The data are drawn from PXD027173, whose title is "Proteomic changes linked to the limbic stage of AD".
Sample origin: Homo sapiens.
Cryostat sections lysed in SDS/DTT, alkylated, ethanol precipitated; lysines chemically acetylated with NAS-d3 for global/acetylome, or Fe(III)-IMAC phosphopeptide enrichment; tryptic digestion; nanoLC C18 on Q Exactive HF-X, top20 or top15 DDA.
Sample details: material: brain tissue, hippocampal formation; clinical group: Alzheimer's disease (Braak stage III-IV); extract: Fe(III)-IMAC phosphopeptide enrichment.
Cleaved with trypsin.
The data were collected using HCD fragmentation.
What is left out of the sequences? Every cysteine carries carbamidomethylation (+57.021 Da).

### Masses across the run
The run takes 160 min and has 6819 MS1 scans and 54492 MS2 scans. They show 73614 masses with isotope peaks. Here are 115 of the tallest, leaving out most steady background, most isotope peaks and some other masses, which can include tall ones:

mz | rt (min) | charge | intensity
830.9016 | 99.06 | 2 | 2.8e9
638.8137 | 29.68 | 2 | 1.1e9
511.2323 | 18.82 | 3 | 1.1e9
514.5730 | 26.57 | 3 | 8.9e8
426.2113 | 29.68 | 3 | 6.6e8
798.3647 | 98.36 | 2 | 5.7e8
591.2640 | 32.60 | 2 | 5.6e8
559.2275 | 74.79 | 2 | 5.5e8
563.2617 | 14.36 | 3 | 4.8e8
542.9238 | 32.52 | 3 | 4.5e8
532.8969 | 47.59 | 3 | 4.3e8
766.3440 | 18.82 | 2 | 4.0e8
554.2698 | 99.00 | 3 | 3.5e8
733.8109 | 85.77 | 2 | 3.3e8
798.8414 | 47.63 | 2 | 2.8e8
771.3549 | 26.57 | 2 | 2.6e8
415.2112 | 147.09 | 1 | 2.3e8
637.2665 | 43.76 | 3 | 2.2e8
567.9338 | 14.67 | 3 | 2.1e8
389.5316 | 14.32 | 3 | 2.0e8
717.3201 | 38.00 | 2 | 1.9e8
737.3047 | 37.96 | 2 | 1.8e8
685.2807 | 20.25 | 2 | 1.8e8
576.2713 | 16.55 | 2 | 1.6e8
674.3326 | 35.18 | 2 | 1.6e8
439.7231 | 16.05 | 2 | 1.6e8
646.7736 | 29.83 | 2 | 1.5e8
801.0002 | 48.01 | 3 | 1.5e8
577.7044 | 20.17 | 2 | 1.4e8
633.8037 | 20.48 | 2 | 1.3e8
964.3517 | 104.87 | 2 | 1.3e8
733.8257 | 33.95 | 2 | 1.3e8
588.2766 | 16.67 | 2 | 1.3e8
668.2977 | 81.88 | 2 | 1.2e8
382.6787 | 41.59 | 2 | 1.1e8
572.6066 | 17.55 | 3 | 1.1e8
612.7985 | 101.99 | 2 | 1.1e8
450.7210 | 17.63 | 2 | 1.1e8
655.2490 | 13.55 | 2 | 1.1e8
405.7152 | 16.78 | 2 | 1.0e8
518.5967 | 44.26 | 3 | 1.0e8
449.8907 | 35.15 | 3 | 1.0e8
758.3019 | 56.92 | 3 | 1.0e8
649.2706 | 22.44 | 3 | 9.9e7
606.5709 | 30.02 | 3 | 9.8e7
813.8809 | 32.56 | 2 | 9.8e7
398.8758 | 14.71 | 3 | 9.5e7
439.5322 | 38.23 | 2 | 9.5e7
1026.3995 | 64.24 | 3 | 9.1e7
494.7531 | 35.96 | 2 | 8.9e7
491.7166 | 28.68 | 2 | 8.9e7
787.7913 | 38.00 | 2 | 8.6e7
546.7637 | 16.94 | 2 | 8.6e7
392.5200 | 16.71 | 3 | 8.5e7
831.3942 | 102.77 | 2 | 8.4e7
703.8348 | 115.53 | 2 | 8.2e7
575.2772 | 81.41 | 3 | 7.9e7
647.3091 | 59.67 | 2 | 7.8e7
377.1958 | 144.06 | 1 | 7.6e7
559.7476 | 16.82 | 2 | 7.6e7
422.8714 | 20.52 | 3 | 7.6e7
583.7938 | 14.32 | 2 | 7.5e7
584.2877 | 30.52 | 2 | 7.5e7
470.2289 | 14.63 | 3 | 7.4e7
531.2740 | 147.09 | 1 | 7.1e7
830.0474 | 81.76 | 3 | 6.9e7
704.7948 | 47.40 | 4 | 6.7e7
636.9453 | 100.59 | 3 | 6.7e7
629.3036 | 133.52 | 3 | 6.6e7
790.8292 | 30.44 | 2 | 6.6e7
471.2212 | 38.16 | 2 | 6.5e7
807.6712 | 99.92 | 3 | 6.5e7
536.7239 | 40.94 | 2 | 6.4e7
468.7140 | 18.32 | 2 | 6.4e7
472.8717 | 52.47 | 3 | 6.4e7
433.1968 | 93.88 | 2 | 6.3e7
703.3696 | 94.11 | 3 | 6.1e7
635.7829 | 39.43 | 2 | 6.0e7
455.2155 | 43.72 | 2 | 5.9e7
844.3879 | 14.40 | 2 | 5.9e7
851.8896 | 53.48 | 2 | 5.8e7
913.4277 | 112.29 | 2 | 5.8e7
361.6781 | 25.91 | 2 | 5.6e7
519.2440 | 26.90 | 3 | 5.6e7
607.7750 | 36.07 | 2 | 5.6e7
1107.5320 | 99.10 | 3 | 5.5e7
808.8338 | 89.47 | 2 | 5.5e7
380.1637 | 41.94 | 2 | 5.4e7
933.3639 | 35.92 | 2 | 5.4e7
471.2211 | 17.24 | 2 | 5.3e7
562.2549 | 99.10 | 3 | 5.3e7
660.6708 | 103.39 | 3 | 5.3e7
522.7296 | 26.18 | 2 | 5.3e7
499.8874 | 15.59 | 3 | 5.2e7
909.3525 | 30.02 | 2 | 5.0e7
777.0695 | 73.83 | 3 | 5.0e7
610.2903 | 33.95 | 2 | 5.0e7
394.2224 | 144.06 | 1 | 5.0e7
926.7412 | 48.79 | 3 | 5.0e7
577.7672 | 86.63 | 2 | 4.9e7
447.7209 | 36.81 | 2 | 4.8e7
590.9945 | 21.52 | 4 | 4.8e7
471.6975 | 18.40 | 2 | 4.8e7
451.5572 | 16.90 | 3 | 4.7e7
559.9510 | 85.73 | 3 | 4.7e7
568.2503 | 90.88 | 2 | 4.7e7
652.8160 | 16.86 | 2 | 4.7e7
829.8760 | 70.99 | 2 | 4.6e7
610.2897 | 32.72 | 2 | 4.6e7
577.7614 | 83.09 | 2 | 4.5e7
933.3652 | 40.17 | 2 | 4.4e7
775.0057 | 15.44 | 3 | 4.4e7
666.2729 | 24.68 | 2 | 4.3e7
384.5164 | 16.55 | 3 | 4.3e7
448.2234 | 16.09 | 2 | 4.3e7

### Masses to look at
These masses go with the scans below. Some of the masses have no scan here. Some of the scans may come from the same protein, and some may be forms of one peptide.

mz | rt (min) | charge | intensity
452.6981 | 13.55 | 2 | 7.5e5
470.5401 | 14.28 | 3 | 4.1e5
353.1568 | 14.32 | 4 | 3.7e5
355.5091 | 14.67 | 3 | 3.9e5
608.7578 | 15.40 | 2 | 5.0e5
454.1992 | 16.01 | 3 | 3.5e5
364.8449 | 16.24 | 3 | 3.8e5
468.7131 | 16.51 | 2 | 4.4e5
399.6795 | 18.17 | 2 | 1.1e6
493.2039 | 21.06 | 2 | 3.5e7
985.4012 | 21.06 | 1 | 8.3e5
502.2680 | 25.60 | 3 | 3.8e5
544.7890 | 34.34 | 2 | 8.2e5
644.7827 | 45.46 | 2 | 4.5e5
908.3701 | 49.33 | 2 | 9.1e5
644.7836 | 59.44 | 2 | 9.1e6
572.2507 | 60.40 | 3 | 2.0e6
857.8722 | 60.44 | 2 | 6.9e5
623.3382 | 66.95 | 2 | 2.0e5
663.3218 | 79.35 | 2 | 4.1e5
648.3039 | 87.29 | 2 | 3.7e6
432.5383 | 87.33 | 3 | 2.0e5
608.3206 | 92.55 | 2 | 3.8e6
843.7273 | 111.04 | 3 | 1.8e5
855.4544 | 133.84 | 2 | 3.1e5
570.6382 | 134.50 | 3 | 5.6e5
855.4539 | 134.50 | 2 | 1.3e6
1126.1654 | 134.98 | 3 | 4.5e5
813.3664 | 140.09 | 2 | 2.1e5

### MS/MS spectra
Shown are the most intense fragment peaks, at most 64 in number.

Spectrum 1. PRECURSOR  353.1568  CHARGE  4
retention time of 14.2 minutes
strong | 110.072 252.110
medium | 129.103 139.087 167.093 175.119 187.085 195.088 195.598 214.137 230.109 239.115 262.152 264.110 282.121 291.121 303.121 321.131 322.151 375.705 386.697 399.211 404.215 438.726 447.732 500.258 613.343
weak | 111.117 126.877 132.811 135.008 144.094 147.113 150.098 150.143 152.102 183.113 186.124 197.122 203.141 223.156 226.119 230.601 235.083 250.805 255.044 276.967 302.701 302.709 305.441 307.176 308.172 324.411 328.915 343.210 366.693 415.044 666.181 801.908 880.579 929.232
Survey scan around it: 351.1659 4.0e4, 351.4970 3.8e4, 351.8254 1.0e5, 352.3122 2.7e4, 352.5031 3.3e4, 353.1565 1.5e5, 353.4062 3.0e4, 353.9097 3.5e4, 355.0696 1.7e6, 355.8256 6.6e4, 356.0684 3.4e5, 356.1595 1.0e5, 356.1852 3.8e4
Proposed peptides:
1. HNS[+79.9663]PSGHLTHSR (confidence 95%)
Protein: Testis-expressed protein 2 (TEX2, Q8IWB9)
Fragment assignments:
| m/z | ion |
|---|---|
| 110.072 | imm(H) |
| 167.093 | int(GH-CO) |
| 175.119 | y1 |
| 195.088 | int(GH) |
| 235.083 | b2-NH3 |
| 239.115 | int(TH) |
| 250.805 | y6^3 |
| 252.110 | b2 |
| 262.152 | y2 |
| 264.110 | int(SGH-H2O) |
| 282.121 | int(SGH) |
| 307.176 | y5^2 |
| 308.172 | int(GHL) |
| 321.131 | b3-H3PO4 |
| 375.705 | y6^2 |
| 399.211 | y3 |
| 404.215 | y7^2 |
| 438.726 | y8-H2O^2 |
| 447.732 | y8^2 |
| 500.258 | y4 |
| 613.343 | y5 |

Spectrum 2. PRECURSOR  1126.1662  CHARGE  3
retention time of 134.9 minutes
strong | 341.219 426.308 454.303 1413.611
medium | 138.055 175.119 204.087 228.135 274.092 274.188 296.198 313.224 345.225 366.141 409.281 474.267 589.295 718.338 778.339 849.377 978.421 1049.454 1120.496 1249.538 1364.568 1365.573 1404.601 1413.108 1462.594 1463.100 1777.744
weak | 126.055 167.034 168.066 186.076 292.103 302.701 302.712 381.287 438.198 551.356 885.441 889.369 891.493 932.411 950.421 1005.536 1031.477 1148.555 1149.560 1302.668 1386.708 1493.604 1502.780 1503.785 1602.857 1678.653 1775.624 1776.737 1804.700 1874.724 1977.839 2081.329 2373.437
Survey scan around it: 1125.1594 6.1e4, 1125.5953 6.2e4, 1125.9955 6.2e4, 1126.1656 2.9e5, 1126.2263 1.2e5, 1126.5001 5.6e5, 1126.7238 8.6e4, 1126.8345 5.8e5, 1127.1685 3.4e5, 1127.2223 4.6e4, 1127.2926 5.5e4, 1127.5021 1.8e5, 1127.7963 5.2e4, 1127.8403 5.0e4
Proposed peptides:
1. LGGLLPPGGEGGPEATVVS[+79.9663]DEDEAAEMEDEAVR (confidence 98%)
Protein: 1-phosphatidylinositol 4,5-bisphosphate phosphodiesterase delta-1 (PLCD1, P51178)
Fragment assignments:
| m/z | ion |
|---|---|
| 175.119 | y1 |
| 228.135 | b3 |
| 274.188 | y2 |
| 313.224 | a4 |
| 341.219 | b4 |
| 345.225 | y3 |
| 366.141 | int(VVS[+79.9663]) |
| 426.308 | a5 |
| 438.198 | int(PPGGE) |
| 454.303 | b5 |
| 474.267 | y4 |
| 551.356 | b6 |
| 589.295 | y5 |
| 718.338 | y6 |
| 849.377 | y7 |
| 891.493 | b10 |
| 978.421 | y8 |
| 1005.536 | b12 |
| 1049.454 | y9 |
| 1120.496 | y10 |
| 1249.538 | y11 |
| 1302.668 | b15 |
| 1364.568 | y12 |
| 1365.573 | y12 M+1 |
| 1413.108 | y28-H3PO4^2 |
| 1493.604 | y13 |
| 1502.780 | b17 |
| 1503.785 | b17 M+1 |
| 1775.624 | y15 |
| 1776.737 | y16-H3PO4 |

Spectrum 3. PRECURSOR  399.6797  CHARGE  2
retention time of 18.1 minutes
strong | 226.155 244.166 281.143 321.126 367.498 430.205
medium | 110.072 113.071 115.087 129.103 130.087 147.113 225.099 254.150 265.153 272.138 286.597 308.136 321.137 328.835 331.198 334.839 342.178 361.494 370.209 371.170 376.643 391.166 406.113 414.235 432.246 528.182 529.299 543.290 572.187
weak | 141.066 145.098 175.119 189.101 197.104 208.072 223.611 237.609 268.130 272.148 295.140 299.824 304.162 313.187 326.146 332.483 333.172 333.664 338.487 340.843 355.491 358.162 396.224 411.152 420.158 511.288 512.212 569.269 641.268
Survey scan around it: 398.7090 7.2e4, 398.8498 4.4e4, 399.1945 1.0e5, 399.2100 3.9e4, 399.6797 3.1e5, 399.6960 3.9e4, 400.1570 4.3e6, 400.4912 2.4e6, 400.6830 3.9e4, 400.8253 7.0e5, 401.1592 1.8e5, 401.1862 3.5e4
Proposed peptides:
1. S[+79.9663]TPTPSK at M+1 (confidence 25%)
2. KPGSS[+79.9663]SR (confidence 15%)
3. KPGSSS[+79.9663]R (confidence 15%)
4. KPGS[+79.9663]SSR (confidence 15%)
5. none of these (confidence 30%)
Fragment assignments (best match):
| m/z | ion |
|---|---|
| 129.103 | y1-H2O |
| 130.087 | y1-NH3 |
| 147.113 | y1 |
| 265.153 | y5^2 |
| 268.130 | b3-H3PO4 |
| 313.187 | y3-H2O |
| 331.198 | y3 |
| 414.235 | y4-H2O |
| 432.246 | y4 |
| 511.288 | y5-H2O |
| 529.299 | y5 |

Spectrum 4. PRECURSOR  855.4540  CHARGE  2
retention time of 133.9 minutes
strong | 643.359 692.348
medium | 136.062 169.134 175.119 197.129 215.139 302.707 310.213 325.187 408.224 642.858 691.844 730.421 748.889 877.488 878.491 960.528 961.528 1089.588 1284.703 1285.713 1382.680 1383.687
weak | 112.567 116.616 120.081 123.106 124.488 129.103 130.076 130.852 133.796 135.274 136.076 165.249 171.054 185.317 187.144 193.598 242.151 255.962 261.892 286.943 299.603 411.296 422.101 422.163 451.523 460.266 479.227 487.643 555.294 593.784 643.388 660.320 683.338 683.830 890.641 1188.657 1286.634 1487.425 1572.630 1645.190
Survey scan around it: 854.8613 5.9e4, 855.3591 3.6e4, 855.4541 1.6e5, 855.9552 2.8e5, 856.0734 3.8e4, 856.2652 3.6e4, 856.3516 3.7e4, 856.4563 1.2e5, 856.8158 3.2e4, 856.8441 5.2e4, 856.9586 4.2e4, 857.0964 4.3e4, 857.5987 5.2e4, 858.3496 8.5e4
Proposed peptides:
1. ITIPVQT[+79.9663]FSNLQIR (confidence 99%)
Protein: Glial fibrillary acidic protein (GFAP, P14136)
Fragment assignments:
| m/z | ion |
|---|---|
| 120.081 | imm(F) |
| 175.119 | y1 |
| 187.144 | a2 |
| 197.129 | b2-H2O |
| 215.139 | b2 |
| 310.213 | b3-H2O |
| 325.187 | int(PVQ) |
| 593.784 | y9^2 |
| 642.858 | y11-H3PO4^2 |
| 643.388 | y5 |
| 683.338 | y11-NH3^2 |
| 691.844 | y11^2 |
| 730.421 | y6 |
| 877.488 | y7 |
| 960.528 | y8-H3PO4 |
| 1284.703 | y11-H3PO4 |
| 1382.680 | y11 |

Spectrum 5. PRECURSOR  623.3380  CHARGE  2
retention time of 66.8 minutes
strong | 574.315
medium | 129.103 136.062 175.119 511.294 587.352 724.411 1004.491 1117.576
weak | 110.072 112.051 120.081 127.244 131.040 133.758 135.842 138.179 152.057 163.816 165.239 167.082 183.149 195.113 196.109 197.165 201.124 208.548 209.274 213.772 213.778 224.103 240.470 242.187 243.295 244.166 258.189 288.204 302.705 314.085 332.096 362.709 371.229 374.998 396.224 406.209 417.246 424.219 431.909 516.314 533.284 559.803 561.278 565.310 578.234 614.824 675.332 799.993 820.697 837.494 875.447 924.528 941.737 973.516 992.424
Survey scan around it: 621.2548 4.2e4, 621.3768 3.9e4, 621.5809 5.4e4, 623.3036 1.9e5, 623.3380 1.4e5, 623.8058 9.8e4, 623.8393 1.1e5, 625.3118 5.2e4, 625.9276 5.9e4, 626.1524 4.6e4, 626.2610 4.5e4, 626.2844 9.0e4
Proposed peptides:
1. KIESLEEEIR (confidence 99%)
Protein: Glial fibrillary acidic protein (GFAP, P14136)
Fragment assignments:
| m/z | ion |
|---|---|
| 175.119 | y1 |
| 242.187 | b2 |
| 288.204 | y2 |
| 371.229 | b3 |
| 417.246 | y3 |
| 614.824 | precursor-NH3^2 |
| 675.332 | y5 |
| 875.447 | y7 |
| 1004.491 | y8 |
| 1117.576 | y9 |

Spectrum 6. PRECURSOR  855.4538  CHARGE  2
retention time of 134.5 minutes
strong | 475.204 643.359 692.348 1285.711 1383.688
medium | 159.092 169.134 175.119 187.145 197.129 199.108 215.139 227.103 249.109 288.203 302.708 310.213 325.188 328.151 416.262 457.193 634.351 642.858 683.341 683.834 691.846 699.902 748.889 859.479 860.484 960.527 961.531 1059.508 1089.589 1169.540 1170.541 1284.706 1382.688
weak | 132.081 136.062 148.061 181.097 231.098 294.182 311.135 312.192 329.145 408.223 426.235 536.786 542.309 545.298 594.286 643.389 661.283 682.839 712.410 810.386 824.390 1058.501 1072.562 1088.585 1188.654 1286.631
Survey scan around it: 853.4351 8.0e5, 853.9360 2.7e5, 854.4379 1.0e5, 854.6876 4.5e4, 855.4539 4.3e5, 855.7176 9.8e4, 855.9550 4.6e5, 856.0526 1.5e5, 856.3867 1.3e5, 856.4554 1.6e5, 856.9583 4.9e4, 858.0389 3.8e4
Same precursor as scan 4. A modification may sit on another residue here, which would move the fragments between the two sites. Shared peaks include scan 4's b2, y1, y5, y11 and y11^2.
Proposed peptides:
1. ITIPVQTFS[+79.9663]NLQIR (confidence 99%)
Protein: Glial fibrillary acidic protein (GFAP, P14136)
Fragment assignments:
| m/z | ion |
|---|---|
| 175.119 | y1 |
| 187.145 | a2 |
| 197.129 | b2-H2O |
| 215.139 | b2 |
| 288.203 | y2 |
| 294.182 | int(TIP-H2O) |
| 310.213 | b3-H2O |
| 312.192 | int(TIP) |
| 325.188 | int(PVQ) |
| 416.262 | y3 |
| 426.235 | int(PVQT) |
| 642.858 | y11-H3PO4^2 |
| 643.389 | y5 |
| 682.839 | y11-H2O^2 |
| 691.846 | y11^2 |
| 712.410 | y6-H3PO4 |
| 810.386 | y6 |
| 859.479 | y7-H3PO4 |
| 960.527 | y8-H3PO4 |
| 1058.501 | y8 |
| 1088.585 | y9-H3PO4 |
| 1169.540 | y9-NH3 |
| 1170.541 | y9-NH3 M+1 |
| 1284.706 | y11-H3PO4 |
| 1382.688 | y11 |

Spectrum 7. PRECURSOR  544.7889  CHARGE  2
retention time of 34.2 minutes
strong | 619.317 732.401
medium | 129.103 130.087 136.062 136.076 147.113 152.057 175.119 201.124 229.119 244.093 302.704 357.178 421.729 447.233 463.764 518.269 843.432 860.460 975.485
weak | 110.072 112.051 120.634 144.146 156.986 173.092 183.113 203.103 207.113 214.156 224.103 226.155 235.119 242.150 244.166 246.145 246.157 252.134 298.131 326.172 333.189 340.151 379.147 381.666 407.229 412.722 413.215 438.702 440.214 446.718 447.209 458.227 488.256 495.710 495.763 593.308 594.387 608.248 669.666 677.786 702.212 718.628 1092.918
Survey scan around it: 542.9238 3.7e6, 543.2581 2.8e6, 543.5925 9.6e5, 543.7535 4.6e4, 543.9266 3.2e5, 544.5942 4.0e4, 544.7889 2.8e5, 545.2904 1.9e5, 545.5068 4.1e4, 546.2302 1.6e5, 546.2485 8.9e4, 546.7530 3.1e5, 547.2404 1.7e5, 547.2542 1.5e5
Proposed peptides:
1. LDQLTANSAR (confidence 99%)
Protein: Glial fibrillary acidic protein (GFAP, P14136)
Fragment assignments:
| m/z | ion |
|---|---|
| 173.092 | int(TA) |
| 175.119 | y1 |
| 201.124 | a2 |
| 214.156 | int(QL-CO) |
| 229.119 | b2 |
| 242.150 | int(QL) |
| 244.093 | int(DQ) |
| 246.157 | y2 |
| 333.189 | y3 |
| 340.151 | b3-NH3 |
| 357.178 | b3 |
| 421.729 | y8-H2O^2 |
| 447.233 | y4 |
| 458.227 | int(DQLT) |
| 518.269 | y5 |
| 619.317 | y6 |
| 732.401 | y7 |
| 860.460 | y8 |
| 975.485 | y9 |

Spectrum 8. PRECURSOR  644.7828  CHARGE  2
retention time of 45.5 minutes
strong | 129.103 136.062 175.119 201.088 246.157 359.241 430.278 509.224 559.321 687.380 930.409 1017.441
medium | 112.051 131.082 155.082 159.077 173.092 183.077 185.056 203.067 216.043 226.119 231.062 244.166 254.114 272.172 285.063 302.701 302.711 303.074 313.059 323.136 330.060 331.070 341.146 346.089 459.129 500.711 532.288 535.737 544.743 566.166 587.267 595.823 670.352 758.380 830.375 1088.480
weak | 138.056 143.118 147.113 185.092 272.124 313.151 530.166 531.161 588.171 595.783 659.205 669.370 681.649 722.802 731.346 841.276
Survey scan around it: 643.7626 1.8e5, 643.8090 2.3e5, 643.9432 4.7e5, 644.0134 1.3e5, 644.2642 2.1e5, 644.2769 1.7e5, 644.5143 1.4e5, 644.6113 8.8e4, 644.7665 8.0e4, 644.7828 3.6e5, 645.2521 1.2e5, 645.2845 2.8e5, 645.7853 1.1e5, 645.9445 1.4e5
Proposed peptides:
1. EAASY[+79.9663]QEALAR (confidence 99%)
Protein: Glial fibrillary acidic protein (GFAP, P14136)
Fragment assignments:
| m/z | ion |
|---|---|
| 131.082 | int(AS-CO) |
| 159.077 | int(AS) |
| 173.092 | a2 |
| 175.119 | y1 |
| 183.077 | b2-H2O |
| 201.088 | b2 |
| 216.043 | imm(Y(ph)) |
| 246.157 | y2 |
| 254.114 | b3-H2O |
| 272.124 | b3 |
| 303.074 | int(SY[+79.9663]-CO) |
| 313.059 | int(SY[+79.9663]-H2O) |
| 331.070 | int(SY[+79.9663]) |
| 341.146 | b4-H2O |
| 359.241 | y3 |
| 430.278 | y4 |
| 459.129 | int(SY[+79.9663]Q) |
| 500.711 | y8-NH3^2 |
| 509.224 | y8^2 |
| 530.166 | int(ASY[+79.9663]Q) |
| 535.737 | y9-H2O^2 |
| 544.743 | y9^2 |
| 559.321 | y5 |
| 588.171 | int(SY[+79.9663]QE) |
| 669.370 | y6-H2O |
| 670.352 | y6-NH3 |
| 687.380 | y6 |
| 841.276 | b7-H2O |
| 930.409 | y7 |
| 1017.441 | y8 |
| 1088.480 | y9 |

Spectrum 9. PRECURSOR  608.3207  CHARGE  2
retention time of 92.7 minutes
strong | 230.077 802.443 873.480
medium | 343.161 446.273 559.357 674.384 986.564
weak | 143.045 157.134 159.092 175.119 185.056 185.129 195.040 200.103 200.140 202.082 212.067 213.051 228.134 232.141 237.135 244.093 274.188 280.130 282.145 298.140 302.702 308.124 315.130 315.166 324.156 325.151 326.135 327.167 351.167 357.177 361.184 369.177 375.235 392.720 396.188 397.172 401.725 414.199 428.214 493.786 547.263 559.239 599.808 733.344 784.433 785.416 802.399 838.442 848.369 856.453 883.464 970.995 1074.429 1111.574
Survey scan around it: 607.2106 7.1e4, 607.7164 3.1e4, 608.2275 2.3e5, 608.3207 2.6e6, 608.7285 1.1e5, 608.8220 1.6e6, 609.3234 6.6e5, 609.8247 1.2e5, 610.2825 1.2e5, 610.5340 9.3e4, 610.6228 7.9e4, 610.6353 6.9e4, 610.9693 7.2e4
Proposed peptides:
1. DNLAQDLATVR (confidence 99%)
Protein: Glial fibrillary acidic protein (GFAP, P14136)
Fragment assignments:
| m/z | ion |
|---|---|
| 157.134 | int(LA-CO) |
| 175.119 | y1 |
| 185.129 | int(LA) |
| 200.103 | int(AQ) |
| 200.140 | int(NL-CO) |
| 202.082 | a2 |
| 212.067 | b2-H2O |
| 213.051 | b2-NH3 |
| 228.134 | int(NL) |
| 230.077 | b2 |
| 244.093 | int(QD) |
| 274.188 | y2 |
| 315.130 | int(AQD) |
| 315.166 | a3 |
| 325.151 | b3-H2O |
| 326.135 | b3-NH3 |
| 343.161 | b3 |
| 357.177 | int(QDL) |
| 375.235 | y3 |
| 392.720 | y7-H2O^2 |
| 396.188 | b4-H2O |
| 397.172 | b4-NH3 |
| 401.725 | y7^2 |
| 414.199 | b4 |
| 428.214 | int(LAQD) |
| 446.273 | y4 |
| 493.786 | y9^2 |
| 559.357 | y5 |
| 599.808 | precursor-NH3^2 |
| 674.384 | y6 |
| 784.433 | y7-H2O |
| 785.416 | y7-NH3 |
| 802.443 | y7 |
| 856.453 | y8-NH3 |
| 873.480 | y8 |
| 986.564 | y9 |

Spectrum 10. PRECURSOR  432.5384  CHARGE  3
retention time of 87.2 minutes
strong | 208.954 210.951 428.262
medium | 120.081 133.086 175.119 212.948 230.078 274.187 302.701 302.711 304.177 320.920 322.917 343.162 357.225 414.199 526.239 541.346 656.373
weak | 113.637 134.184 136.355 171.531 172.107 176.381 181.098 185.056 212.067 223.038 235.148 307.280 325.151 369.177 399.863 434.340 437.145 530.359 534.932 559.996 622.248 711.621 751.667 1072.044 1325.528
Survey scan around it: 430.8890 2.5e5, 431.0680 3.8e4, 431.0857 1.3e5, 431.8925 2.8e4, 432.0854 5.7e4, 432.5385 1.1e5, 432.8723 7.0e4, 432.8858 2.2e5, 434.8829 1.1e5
Compared with scan 9, this peptide measures about 79.97 Da heavier. The peaks in common include that scan's b2, b3, b4, y1 and y2. Moved by the same mass: that scan's y4 to 526.239.
Proposed peptides:
1. DNLAQDLAT[+79.9663]VR (confidence 99%)
Protein: Glial fibrillary acidic protein (GFAP, P14136)
Fragment assignments:
| m/z | ion |
|---|---|
| 175.119 | y1 |
| 212.067 | b2-H2O |
| 230.078 | b2 |
| 274.187 | y2 |
| 325.151 | b3-H2O |
| 343.162 | b3 |
| 357.225 | y3-H3PO4 |
| 414.199 | b4 |
| 428.262 | y4-H3PO4 |
| 526.239 | y4 |
| 541.346 | y5-H3PO4 |
| 656.373 | y6-H3PO4 |

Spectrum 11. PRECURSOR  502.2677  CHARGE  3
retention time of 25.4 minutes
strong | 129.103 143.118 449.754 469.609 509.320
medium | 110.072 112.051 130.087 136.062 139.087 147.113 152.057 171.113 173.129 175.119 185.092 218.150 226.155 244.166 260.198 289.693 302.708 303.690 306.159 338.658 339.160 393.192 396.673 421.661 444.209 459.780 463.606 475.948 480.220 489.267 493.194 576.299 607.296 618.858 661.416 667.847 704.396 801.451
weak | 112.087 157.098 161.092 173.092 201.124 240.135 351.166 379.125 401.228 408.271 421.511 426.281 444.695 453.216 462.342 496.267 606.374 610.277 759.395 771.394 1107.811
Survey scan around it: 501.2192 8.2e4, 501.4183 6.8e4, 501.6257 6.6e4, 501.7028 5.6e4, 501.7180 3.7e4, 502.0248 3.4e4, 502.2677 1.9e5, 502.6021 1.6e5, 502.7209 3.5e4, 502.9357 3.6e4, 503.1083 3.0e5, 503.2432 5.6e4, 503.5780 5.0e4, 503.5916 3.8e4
Proposed peptides: not identified

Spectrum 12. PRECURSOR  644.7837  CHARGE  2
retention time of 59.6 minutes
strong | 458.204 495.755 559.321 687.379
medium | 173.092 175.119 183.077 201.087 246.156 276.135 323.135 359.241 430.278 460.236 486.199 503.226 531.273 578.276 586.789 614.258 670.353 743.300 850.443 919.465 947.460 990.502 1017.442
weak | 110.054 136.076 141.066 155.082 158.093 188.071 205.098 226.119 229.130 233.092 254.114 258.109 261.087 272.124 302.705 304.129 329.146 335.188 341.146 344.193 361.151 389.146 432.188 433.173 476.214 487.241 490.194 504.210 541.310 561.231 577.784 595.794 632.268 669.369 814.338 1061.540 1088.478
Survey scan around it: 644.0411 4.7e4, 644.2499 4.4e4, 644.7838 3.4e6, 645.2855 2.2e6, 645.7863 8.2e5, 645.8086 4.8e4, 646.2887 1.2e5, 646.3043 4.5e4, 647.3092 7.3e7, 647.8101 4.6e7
The same precursor as scan 8, but 14 min later. A modification may sit on another residue here, which would move the fragments between the two sites. The peaks in common include that scan's y1, y2, y3, y4, y5, y6, y8 and y9.
Proposed peptides:
1. EAAS[+79.9663]YQEALAR (confidence 99%)
Protein: Glial fibrillary acidic protein (GFAP, P14136)
Fragment assignments:
| m/z | ion |
|---|---|
| 136.076 | imm(Y) |
| 158.093 | y1-NH3 |
| 173.092 | a2 |
| 175.119 | y1 |
| 183.077 | b2-H2O |
| 201.087 | b2 |
| 229.130 | y2-NH3 |
| 246.156 | y2 |
| 254.114 | b3-H2O |
| 258.109 | int(QE) |
| 272.124 | b3 |
| 329.146 | int(QEA) |
| 335.188 | y6-H2O^2 |
| 341.146 | b4-H3PO4 |
| 344.193 | y6^2 |
| 359.241 | y3 |
| 430.278 | y4 |
| 460.236 | y8-H3PO4^2 |
| 495.755 | y9-H3PO4^2 |
| 504.210 | b5-H3PO4 |
| 531.273 | y10-H3PO4^2 |
| 541.310 | y5-H2O |
| 559.321 | y5 |
| 595.794 | precursor-H3PO4^2 |
| 632.268 | b6-H3PO4 |
| 669.369 | y6-H2O |
| 670.353 | y6-NH3 |
| 687.379 | y6 |
| 850.443 | y7 |
| 919.465 | y8-H3PO4 |
| 990.502 | y9-H3PO4 |
| 1017.442 | y8 |
| 1061.540 | y10-H3PO4 |
| 1088.478 | y9 |

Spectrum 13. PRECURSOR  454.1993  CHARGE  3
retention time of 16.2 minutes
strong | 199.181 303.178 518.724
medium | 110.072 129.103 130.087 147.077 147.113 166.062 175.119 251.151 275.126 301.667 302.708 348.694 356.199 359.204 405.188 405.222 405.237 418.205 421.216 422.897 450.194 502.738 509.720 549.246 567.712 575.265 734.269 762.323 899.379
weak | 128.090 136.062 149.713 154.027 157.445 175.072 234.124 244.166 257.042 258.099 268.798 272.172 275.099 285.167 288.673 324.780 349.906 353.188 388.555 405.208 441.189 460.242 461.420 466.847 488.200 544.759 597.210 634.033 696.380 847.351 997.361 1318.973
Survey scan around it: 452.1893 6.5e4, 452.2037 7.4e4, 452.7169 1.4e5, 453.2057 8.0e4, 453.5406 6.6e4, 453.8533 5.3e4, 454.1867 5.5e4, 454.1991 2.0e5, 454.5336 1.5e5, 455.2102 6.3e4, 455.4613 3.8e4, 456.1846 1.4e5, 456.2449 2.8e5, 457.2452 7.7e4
Proposed peptides:
1. IIHHS[+79.9663]GSMDQR (confidence 65%)
2. IIHHSGS[+79.9663]MDQR (confidence 35%)
Same sequence; the site is what is uncertain.
Protein: 1-phosphatidylinositol 4,5-bisphosphate phosphodiesterase delta-1 (PLCD1, P51178)
Fragment assignments (best match):
| m/z | ion |
|---|---|
| 110.072 | imm(H) |
| 175.119 | y1 |
| 199.181 | a2 |
| 251.151 | b4^2 |
| 275.126 | y4^2 |
| 285.167 | y2-H2O |
| 303.178 | y2 |
| 418.205 | y3 |
| 450.194 | y8-H3PO4^2 |
| 518.724 | y9-H3PO4^2 |
| 549.246 | y4 |
| 567.712 | y9^2 |
| 575.265 | y10-H3PO4^2 |
| 762.323 | y7-H3PO4 |
| 899.379 | y8-H3PO4 |
| 997.361 | y8 |

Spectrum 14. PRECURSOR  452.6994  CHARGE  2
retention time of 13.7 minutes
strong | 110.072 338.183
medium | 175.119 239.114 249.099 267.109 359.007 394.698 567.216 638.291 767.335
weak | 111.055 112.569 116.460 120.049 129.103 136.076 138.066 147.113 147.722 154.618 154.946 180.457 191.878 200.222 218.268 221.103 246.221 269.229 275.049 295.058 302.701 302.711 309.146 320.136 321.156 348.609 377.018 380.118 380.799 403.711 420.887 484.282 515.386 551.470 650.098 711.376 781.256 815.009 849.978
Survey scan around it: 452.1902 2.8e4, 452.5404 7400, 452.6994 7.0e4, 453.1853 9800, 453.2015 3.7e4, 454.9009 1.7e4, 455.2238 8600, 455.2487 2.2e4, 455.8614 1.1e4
Proposed peptides:
1. HEANDYR (confidence 95%)
Protein: Glial fibrillary acidic protein (GFAP, P14136)
Fragment assignments:
| m/z | ion |
|---|---|
| 110.072 | imm(H) |
| 136.076 | imm(Y) |
| 175.119 | y1 |
| 239.114 | a2 |
| 249.099 | b2-H2O |
| 267.109 | b2 |
| 320.136 | b3-H2O |
| 321.156 | y2-NH3 |
| 338.183 | y2 |
| 567.216 | b5 |
| 638.291 | y5 |
| 767.335 | y6 |

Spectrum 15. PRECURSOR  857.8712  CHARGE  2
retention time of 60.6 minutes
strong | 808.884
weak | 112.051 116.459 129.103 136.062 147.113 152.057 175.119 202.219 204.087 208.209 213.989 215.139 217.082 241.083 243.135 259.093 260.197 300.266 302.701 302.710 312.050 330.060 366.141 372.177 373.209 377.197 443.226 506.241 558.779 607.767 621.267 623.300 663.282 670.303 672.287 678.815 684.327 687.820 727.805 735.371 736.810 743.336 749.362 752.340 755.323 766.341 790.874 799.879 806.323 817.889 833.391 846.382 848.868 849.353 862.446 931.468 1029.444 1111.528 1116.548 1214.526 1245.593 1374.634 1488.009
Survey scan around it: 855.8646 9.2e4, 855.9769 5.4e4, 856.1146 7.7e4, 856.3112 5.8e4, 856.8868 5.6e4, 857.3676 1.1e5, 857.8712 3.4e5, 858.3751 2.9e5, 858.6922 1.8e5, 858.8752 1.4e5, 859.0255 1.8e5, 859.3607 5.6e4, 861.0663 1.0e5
Proposed peptides:
1. LEEEGQS[+79.9663]LKDEMAR (confidence 99%)
Protein: Glial fibrillary acidic protein (GFAP, P14136)
Fragment assignments:
| m/z | ion |
|---|---|
| 175.119 | y1 |
| 215.139 | a2 |
| 241.083 | int(EE-H2O) |
| 243.135 | b2 |
| 259.093 | int(EE) |
| 372.177 | b3 |
| 377.197 | y3 |
| 506.241 | y4 |
| 558.779 | y10-H3PO4^2 |
| 607.767 | y10^2 |
| 621.267 | y5 |
| 623.300 | y11-H3PO4^2 |
| 663.282 | y11-H2O^2 |
| 672.287 | y11^2 |
| 687.820 | y12-H3PO4^2 |
| 727.805 | y12-H2O^2 |
| 736.810 | y12^2 |
| 749.362 | y6 |
| 752.340 | y13-H3PO4^2 |
| 755.323 | b7-H3PO4 |
| 808.884 | precursor-H3PO4^2 |
| 848.868 | precursor-H2O^2 |
| 849.353 | precursor-NH3^2 |
| 862.446 | y7 |
| 931.468 | y8-H3PO4 |
| 1029.444 | y8 |
| 1111.528 | b10-H3PO4 |
| 1116.548 | y10-H3PO4 |
| 1214.526 | y10 |
| 1245.593 | y11-H3PO4 |
| 1374.634 | y12-H3PO4 |

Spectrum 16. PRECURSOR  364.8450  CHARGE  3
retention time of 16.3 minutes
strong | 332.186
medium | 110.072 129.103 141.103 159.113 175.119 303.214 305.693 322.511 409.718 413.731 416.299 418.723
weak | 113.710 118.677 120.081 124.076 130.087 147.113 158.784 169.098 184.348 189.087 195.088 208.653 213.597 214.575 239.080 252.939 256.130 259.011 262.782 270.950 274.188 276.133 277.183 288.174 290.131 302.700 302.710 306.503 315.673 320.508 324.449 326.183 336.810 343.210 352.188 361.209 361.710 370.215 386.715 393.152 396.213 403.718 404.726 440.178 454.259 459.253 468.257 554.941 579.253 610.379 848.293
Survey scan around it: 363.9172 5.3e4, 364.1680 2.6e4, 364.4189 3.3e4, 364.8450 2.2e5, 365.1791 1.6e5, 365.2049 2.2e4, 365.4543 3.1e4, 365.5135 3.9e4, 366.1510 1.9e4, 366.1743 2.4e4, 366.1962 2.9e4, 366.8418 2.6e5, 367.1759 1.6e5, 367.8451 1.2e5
Proposed peptides:
1. S[+79.9663]VSEGHLKR (confidence 70%)
2. SVS[+79.9663]EGHLKR (confidence 30%)
Same sequence; the site is what is uncertain.
Protein: Glial fibrillary acidic protein (GFAP, P14136)
Fragment assignments (best match):
| m/z | ion |
|---|---|
| 110.072 | imm(H) |
| 169.098 | b2-H3PO4 |
| 175.119 | y1 |
| 195.088 | int(GH) |
| 208.653 | y3^2 |
| 239.080 | a2 |
| 256.130 | b3-H3PO4 |
| 277.183 | y4^2 |
| 290.131 | b6-H3PO4^2 |
| 303.214 | y2 |
| 305.693 | y5^2 |
| 332.186 | precursor-H3PO4^3 |
| 361.209 | y6-H2O^2 |
| 370.215 | y6^2 |
| 404.726 | y7-H2O^2 |
| 413.731 | y7^2 |
| 416.299 | y3 |
| 454.259 | y8-H2O^2 |
| 579.253 | b6-H3PO4 |
| 610.379 | y5 |

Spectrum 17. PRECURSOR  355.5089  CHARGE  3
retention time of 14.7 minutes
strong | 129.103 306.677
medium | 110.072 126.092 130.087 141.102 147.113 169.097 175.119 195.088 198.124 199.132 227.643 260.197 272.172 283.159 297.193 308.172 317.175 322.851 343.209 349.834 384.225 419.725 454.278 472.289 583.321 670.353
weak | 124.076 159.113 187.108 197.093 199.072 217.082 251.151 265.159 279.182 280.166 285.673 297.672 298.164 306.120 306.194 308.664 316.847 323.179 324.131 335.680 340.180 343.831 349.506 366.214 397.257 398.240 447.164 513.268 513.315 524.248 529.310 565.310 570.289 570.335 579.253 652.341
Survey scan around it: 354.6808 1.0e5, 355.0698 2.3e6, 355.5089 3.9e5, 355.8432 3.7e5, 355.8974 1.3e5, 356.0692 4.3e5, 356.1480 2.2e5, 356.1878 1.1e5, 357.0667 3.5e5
Proposed peptides:
1. KS[+79.9663]VSEGHLK (confidence 99%)
Protein: Glial fibrillary acidic protein (GFAP, P14136)
Fragment assignments:
| m/z | ion |
|---|---|
| 110.072 | imm(H) |
| 129.103 | y1-H2O |
| 130.087 | y1-NH3 |
| 147.113 | y1 |
| 159.113 | int(VS-CO) |
| 169.097 | int(VS-H2O) |
| 187.108 | int(VS) |
| 195.088 | int(GH) |
| 198.124 | b2-H3PO4 |
| 199.072 | int(SE-H2O) |
| 199.132 | y3^2 |
| 217.082 | int(SE) |
| 227.643 | y4^2 |
| 251.151 | int(HL) |
| 260.197 | y2 |
| 283.159 | y5-H2O^2 |
| 297.193 | b3-H3PO4 |
| 306.120 | int(EGH-H2O) |
| 308.172 | int(GHL) |
| 322.851 | precursor-H3PO4^3 |
| 324.131 | int(EGH) |
| 335.680 | y6^2 |
| 349.506 | precursor-H2O^3 |
| 349.834 | precursor-NH3^3 |
| 384.225 | b4-H3PO4 |
| 397.257 | y3 |
| 419.725 | y8-H3PO4^2 |
| 454.278 | y4 |
| 513.268 | b5-H3PO4 |
| 565.310 | y5-H2O |
| 570.289 | b6-H3PO4 |
| 583.321 | y5 |
| 652.341 | y6-H2O |
| 670.353 | y6 |

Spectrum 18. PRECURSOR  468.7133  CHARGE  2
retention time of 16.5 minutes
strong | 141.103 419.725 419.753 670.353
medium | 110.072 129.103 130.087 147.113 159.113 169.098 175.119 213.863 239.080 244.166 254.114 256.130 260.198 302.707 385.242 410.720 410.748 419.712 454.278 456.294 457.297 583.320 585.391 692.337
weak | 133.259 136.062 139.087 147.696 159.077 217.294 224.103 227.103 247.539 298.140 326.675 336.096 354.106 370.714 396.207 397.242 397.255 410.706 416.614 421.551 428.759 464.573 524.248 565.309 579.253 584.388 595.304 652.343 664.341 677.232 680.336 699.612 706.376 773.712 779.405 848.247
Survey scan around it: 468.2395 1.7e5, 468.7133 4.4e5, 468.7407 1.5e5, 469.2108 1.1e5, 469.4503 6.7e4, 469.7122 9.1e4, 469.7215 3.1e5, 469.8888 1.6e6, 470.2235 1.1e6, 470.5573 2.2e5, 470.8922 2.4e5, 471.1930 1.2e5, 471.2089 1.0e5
Relative to scan 17, this peptide measures about 128.09 Da lighter. Recurring here: scan 17's y1, y2, y3, y4, y5 and y6.
Proposed peptides:
1. S[+79.9663]VSEGHLK (confidence 98%)
Protein: Glial fibrillary acidic protein (GFAP, P14136)
Fragment assignments:
| m/z | ion |
|---|---|
| 110.072 | imm(H) |
| 129.103 | y1-H2O |
| 130.087 | y1-NH3 |
| 147.113 | y1 |
| 169.098 | b2-H3PO4 |
| 239.080 | a2 |
| 256.130 | b3-H3PO4 |
| 260.198 | y2 |
| 326.675 | y6-H2O^2 |
| 336.096 | b3-H2O |
| 354.106 | b3 |
| 397.255 | y3 |
| 419.725 | precursor-H3PO4^2 |
| 454.278 | y4 |
| 565.309 | y5-H2O |
| 579.253 | b6-H3PO4 |
| 583.320 | y5 |
| 652.343 | y6-H2O |
| 670.353 | y6 |
| 677.232 | b6 |
| 692.337 | b7-H3PO4 |

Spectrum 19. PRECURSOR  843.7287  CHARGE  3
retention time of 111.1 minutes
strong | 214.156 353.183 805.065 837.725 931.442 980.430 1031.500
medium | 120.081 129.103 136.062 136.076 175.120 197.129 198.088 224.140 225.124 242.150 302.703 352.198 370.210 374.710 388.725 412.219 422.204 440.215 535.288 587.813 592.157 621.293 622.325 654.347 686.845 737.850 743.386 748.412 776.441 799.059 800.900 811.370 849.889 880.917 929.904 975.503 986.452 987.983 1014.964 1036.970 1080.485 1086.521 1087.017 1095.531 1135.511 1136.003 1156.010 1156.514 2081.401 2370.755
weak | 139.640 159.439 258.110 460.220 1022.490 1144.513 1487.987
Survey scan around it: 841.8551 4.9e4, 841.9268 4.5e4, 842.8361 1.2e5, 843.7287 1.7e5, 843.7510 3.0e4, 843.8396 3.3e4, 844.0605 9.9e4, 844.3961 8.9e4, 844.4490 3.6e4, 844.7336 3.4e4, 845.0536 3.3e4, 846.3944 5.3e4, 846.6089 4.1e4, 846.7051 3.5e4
Proposed peptides:
1. QLQSLTCDLES[+79.9663]LRGTNESLER (confidence 55%)
2. QLQSLTCDLESLRGTNES[+79.9663]LER (confidence 40%)
Same sequence; the site is what is uncertain.
Protein: Glial fibrillary acidic protein (GFAP, P14136)
Fragment assignments (best match):
| m/z | ion |
|---|---|
| 175.120 | y1 |
| 214.156 | a2 |
| 224.140 | b2-H2O |
| 225.124 | b2-NH3 |
| 242.150 | b2 |
| 352.198 | b3-H2O |
| 353.183 | b3-NH3 |
| 370.210 | b3 |
| 440.215 | b4-NH3 |
| 587.813 | y10^2 |
| 622.325 | y11-H3PO4^2 |
| 654.347 | b6-NH3 |
| 686.845 | y12-H3PO4^2 |
| 743.386 | y13-H3PO4^2 |
| 800.900 | y14-H3PO4^2 |
| 837.725 | precursor-H2O^3 |
| 849.889 | y14^2 |
| 880.917 | y15-H3PO4^2 |
| 929.904 | y15^2 |
| 931.442 | y16-H3PO4^2 |
| 980.430 | y16^2 |
| 987.983 | y17-H3PO4^2 |
| 1031.500 | y18-H3PO4^2 |
| 1036.970 | y17^2 |
| 1080.485 | y18^2 |
| 1095.531 | y19-H3PO4^2 |
| 1135.511 | y19-H2O^2 |
| 1136.003 | y19-NH3^2 |
| 1144.513 | y19^2 |

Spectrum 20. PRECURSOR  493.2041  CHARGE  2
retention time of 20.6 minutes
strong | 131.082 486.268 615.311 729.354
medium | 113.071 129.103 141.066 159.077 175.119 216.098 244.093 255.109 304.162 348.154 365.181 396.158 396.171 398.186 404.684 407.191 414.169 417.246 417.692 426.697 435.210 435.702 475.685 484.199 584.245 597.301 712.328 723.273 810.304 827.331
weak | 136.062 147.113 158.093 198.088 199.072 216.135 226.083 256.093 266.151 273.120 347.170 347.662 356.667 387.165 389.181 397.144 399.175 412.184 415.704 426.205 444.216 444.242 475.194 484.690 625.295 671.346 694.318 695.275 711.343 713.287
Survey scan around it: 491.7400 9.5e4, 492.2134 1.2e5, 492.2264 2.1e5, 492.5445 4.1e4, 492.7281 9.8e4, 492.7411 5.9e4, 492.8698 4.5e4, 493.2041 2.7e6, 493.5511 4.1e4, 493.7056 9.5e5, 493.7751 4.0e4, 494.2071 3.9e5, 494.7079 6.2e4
Proposed peptides:
1. GTNES[+79.9663]LER (confidence 99%)
Protein: Glial fibrillary acidic protein (GFAP, P14136) (or a close relative)
Fragment assignments:
| m/z | ion |
|---|---|
| 131.082 | a2 |
| 141.066 | b2-H2O |
| 158.093 | y1-NH3 |
| 159.077 | b2 |
| 175.119 | y1 |
| 198.088 | int(TN-H2O) |
| 216.098 | int(TN) |
| 226.083 | int(NE-H2O) |
| 244.093 | int(NE) |
| 255.109 | b3-H2O |
| 256.093 | b3-NH3 |
| 273.120 | b3 |
| 304.162 | y2 |
| 365.181 | y6-H3PO4^2 |
| 414.169 | y6^2 |
| 415.704 | y7-H3PO4^2 |
| 417.246 | y3 |
| 444.216 | precursor-H3PO4^2 |
| 484.199 | precursor-H2O^2 |
| 484.690 | precursor-NH3^2 |
| 486.268 | y4-H3PO4 |
| 584.245 | y4 |
| 615.311 | y5-H3PO4 |
| 695.275 | y5-H2O |
| 713.287 | y5 |
| 729.354 | y6-H3PO4 |
| 810.304 | y6-NH3 |
| 827.331 | y6 |

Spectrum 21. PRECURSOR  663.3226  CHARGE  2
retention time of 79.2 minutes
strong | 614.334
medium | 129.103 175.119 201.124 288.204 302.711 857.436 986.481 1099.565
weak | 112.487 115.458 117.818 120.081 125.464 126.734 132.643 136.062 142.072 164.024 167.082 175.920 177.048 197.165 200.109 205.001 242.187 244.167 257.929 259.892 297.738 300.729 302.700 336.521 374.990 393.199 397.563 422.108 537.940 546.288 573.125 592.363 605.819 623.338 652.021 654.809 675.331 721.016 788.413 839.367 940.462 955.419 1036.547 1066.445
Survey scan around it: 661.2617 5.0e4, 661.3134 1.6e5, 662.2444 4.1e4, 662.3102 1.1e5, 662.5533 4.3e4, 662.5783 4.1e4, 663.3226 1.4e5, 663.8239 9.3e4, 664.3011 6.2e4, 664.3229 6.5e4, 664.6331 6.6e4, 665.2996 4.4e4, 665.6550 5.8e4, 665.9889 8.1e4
Against scan 5, this peptide measures about 79.97 Da heavier. The peaks in common include scan 5's b2, y1, y2 and y5. Shifted by that mass: scan 5's y7 to 955.419.
Proposed peptides:
1. KIES[+79.9663]LEEEIR (confidence 99%)
Protein: Glial fibrillary acidic protein (GFAP, P14136)
Fragment assignments:
| m/z | ion |
|---|---|
| 175.119 | y1 |
| 242.187 | b2 |
| 288.204 | y2 |
| 546.288 | y4 |
| 614.334 | precursor-H3PO4^2 |
| 654.809 | precursor-NH3^2 |
| 675.331 | y5 |
| 788.413 | y6 |
| 857.436 | y7-H3PO4 |
| 940.462 | b8-H3PO4 |
| 955.419 | y7 |
| 986.481 | y8-H3PO4 |
| 1066.445 | y8-H2O |
| 1099.565 | y9-H3PO4 |

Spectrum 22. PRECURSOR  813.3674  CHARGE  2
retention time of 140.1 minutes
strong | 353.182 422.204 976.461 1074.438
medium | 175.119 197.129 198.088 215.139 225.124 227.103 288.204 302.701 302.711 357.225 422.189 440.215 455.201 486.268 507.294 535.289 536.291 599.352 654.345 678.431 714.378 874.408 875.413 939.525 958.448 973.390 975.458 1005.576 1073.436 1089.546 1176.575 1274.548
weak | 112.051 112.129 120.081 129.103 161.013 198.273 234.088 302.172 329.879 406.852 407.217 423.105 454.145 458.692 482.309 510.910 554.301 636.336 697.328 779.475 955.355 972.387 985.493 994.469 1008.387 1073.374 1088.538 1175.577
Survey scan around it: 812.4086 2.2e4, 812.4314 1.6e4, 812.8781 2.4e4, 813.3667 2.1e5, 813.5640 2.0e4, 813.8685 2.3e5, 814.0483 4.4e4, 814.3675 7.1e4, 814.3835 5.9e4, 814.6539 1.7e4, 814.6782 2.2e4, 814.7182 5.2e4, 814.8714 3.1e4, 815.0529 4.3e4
Proposed peptides:
1. [-17.0265]-QLQSLTCDLES[+79.9663]LR (confidence 99%)
Protein: Glial fibrillary acidic protein (GFAP, P14136)
Fragment assignments:
| m/z | ion |
|---|---|
| 175.119 | y1 |
| 197.129 | a2 |
| 215.139 | int(LT) |
| 225.124 | b2 |
| 288.204 | y2 |
| 302.172 | int(SLT) |
| 353.182 | b3 |
| 357.225 | y3-H3PO4 |
| 422.204 | b4-H2O |
| 440.215 | b4 |
| 455.201 | y3 |
| 486.268 | y4-H3PO4 |
| 535.289 | b5-H2O |
| 599.352 | y5-H3PO4 |
| 636.336 | b6-H2O |
| 654.345 | b6 |
| 697.328 | y5 |
| 714.378 | y6-H3PO4 |
| 874.408 | y7-H3PO4 |
| 955.355 | y7-NH3 |
| 972.387 | y7 |
| 975.458 | y8-H3PO4 |
| 1073.436 | y8 |
| 1074.438 | y8 M+1 |
| 1088.538 | y9-H3PO4 |
| 1175.577 | y10-H3PO4 |

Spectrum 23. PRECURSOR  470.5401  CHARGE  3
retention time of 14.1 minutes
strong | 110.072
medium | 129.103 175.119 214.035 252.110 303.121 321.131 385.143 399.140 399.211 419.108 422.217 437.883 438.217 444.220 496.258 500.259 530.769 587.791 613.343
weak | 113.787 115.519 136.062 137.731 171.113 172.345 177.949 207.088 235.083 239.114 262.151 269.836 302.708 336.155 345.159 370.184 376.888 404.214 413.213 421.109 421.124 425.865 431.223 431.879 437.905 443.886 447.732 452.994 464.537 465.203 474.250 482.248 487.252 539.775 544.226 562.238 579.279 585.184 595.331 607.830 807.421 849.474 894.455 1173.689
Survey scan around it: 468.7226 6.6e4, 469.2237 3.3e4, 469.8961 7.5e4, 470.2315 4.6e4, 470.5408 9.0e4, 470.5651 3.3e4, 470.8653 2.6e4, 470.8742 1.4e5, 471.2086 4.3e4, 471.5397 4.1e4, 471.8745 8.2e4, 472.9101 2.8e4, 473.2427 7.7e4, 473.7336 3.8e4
The same neutral mass as scan 1, at another charge and at about the same time. Shared peaks include that scan's b2, y1, y2, y3, y4, y5, y7^2 and y8^2.
Proposed peptides:
1. HNS[+79.9663]PSGHLTHSR (confidence 99%)
Protein: Testis-expressed protein 2 (TEX2, Q8IWB9)
Fragment assignments:
| m/z | ion |
|---|---|
| 110.072 | imm(H) |
| 175.119 | y1 |
| 235.083 | b2-NH3 |
| 239.114 | int(TH) |
| 252.110 | b2 |
| 262.151 | y2 |
| 321.131 | b3-H3PO4 |
| 399.140 | b7^2 |
| 399.211 | y3 |
| 404.214 | y7^2 |
| 419.108 | b3 |
| 437.883 | precursor-H3PO4^3 |
| 438.217 | precursor-H3PO4^3 M+1 |
| 447.732 | y8^2 |
| 464.537 | precursor-H2O^3 |
| 482.248 | y4-H2O |
| 487.252 | y9-H2O^2 |
| 496.258 | y9^2 |
| 500.259 | y4 |
| 530.769 | y10-H3PO4^2 |
| 562.238 | b6-H3PO4 |
| 585.184 | b5-H2O |
| 587.791 | y11-H3PO4^2 |
| 595.331 | y5-H2O |
| 613.343 | y5 |
| 807.421 | y7 |
| 894.455 | y8 |

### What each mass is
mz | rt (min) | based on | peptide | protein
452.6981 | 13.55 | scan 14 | HEANDYR | GFAP
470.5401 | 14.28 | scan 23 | HNS[+79.9663]PSGHLTHSR | TEX2
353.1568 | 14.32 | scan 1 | HNS[+79.9663]PSGHLTHSR | TEX2
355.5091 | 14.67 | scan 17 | KS[+79.9663]VSEGHLK | GFAP
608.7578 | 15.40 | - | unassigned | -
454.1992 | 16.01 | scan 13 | IIHHS[+79.9663]GSMDQR (site uncertain) | PLCD1
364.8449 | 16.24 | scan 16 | S[+79.9663]VSEGHLKR (site uncertain) | GFAP
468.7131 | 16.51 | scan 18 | S[+79.9663]VSEGHLK | GFAP
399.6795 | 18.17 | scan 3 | S[+79.9663]TPTPSK at M+1 (only a guess) | -
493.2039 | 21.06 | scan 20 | GTNES[+79.9663]LER | GFAP (or a close relative)
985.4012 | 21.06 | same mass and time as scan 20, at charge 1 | GTNES[+79.9663]LER | GFAP (or a close relative)
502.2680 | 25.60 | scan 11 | unassigned | -
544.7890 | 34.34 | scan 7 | LDQLTANSAR | GFAP
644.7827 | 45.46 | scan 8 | EAASY[+79.9663]QEALAR | GFAP
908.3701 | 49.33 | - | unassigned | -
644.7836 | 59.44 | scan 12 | EAAS[+79.9663]YQEALAR | GFAP
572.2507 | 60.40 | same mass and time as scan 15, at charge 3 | LEEEGQS[+79.9663]LKDEMAR | GFAP
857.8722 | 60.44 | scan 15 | LEEEGQS[+79.9663]LKDEMAR | GFAP
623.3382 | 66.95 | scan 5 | KIESLEEEIR | GFAP
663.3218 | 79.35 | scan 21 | KIES[+79.9663]LEEEIR | GFAP
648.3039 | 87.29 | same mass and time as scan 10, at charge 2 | DNLAQDLAT[+79.9663]VR | GFAP
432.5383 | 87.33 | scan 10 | DNLAQDLAT[+79.9663]VR | GFAP
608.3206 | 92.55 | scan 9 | DNLAQDLATVR | GFAP
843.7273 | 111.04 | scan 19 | QLQSLTCDLES[+79.9663]LRGTNESLER (site uncertain) | GFAP
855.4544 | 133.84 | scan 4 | ITIPVQT[+79.9663]FSNLQIR | GFAP
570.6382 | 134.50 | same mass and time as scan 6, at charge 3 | ITIPVQTFS[+79.9663]NLQIR | GFAP
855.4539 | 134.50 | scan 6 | ITIPVQTFS[+79.9663]NLQIR | GFAP
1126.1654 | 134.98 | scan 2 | LGGLLPPGGEGGPEATVVS[+79.9663]DEDEAAEMEDEAVR | PLCD1
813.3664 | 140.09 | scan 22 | [-17.0265]-QLQSLTCDLES[+79.9663]LR | GFAP

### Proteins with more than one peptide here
- Scans 2 and 13: 2 peptides of 1-phosphatidylinositol 4,5-bisphosphate phosphodiesterase delta-1 (PLCD1, P51178). These scans cover residues 128-138 and 442-474 of its 756 residues.
- Scans 4, 5, 6, 7, 8, 9, 10, 12, 14, 15, 16, 17, 18, 19, 20, 21 and 22: 13 peptides of Glial fibrillary acidic protein (GFAP, P14136). These scans cover residues 127-136, 142-152, 189-198, 280-286, 288-308, 320-344, 377-390 and 397-406 of its 432 residues. 1 of the peptides could also come from a close relative.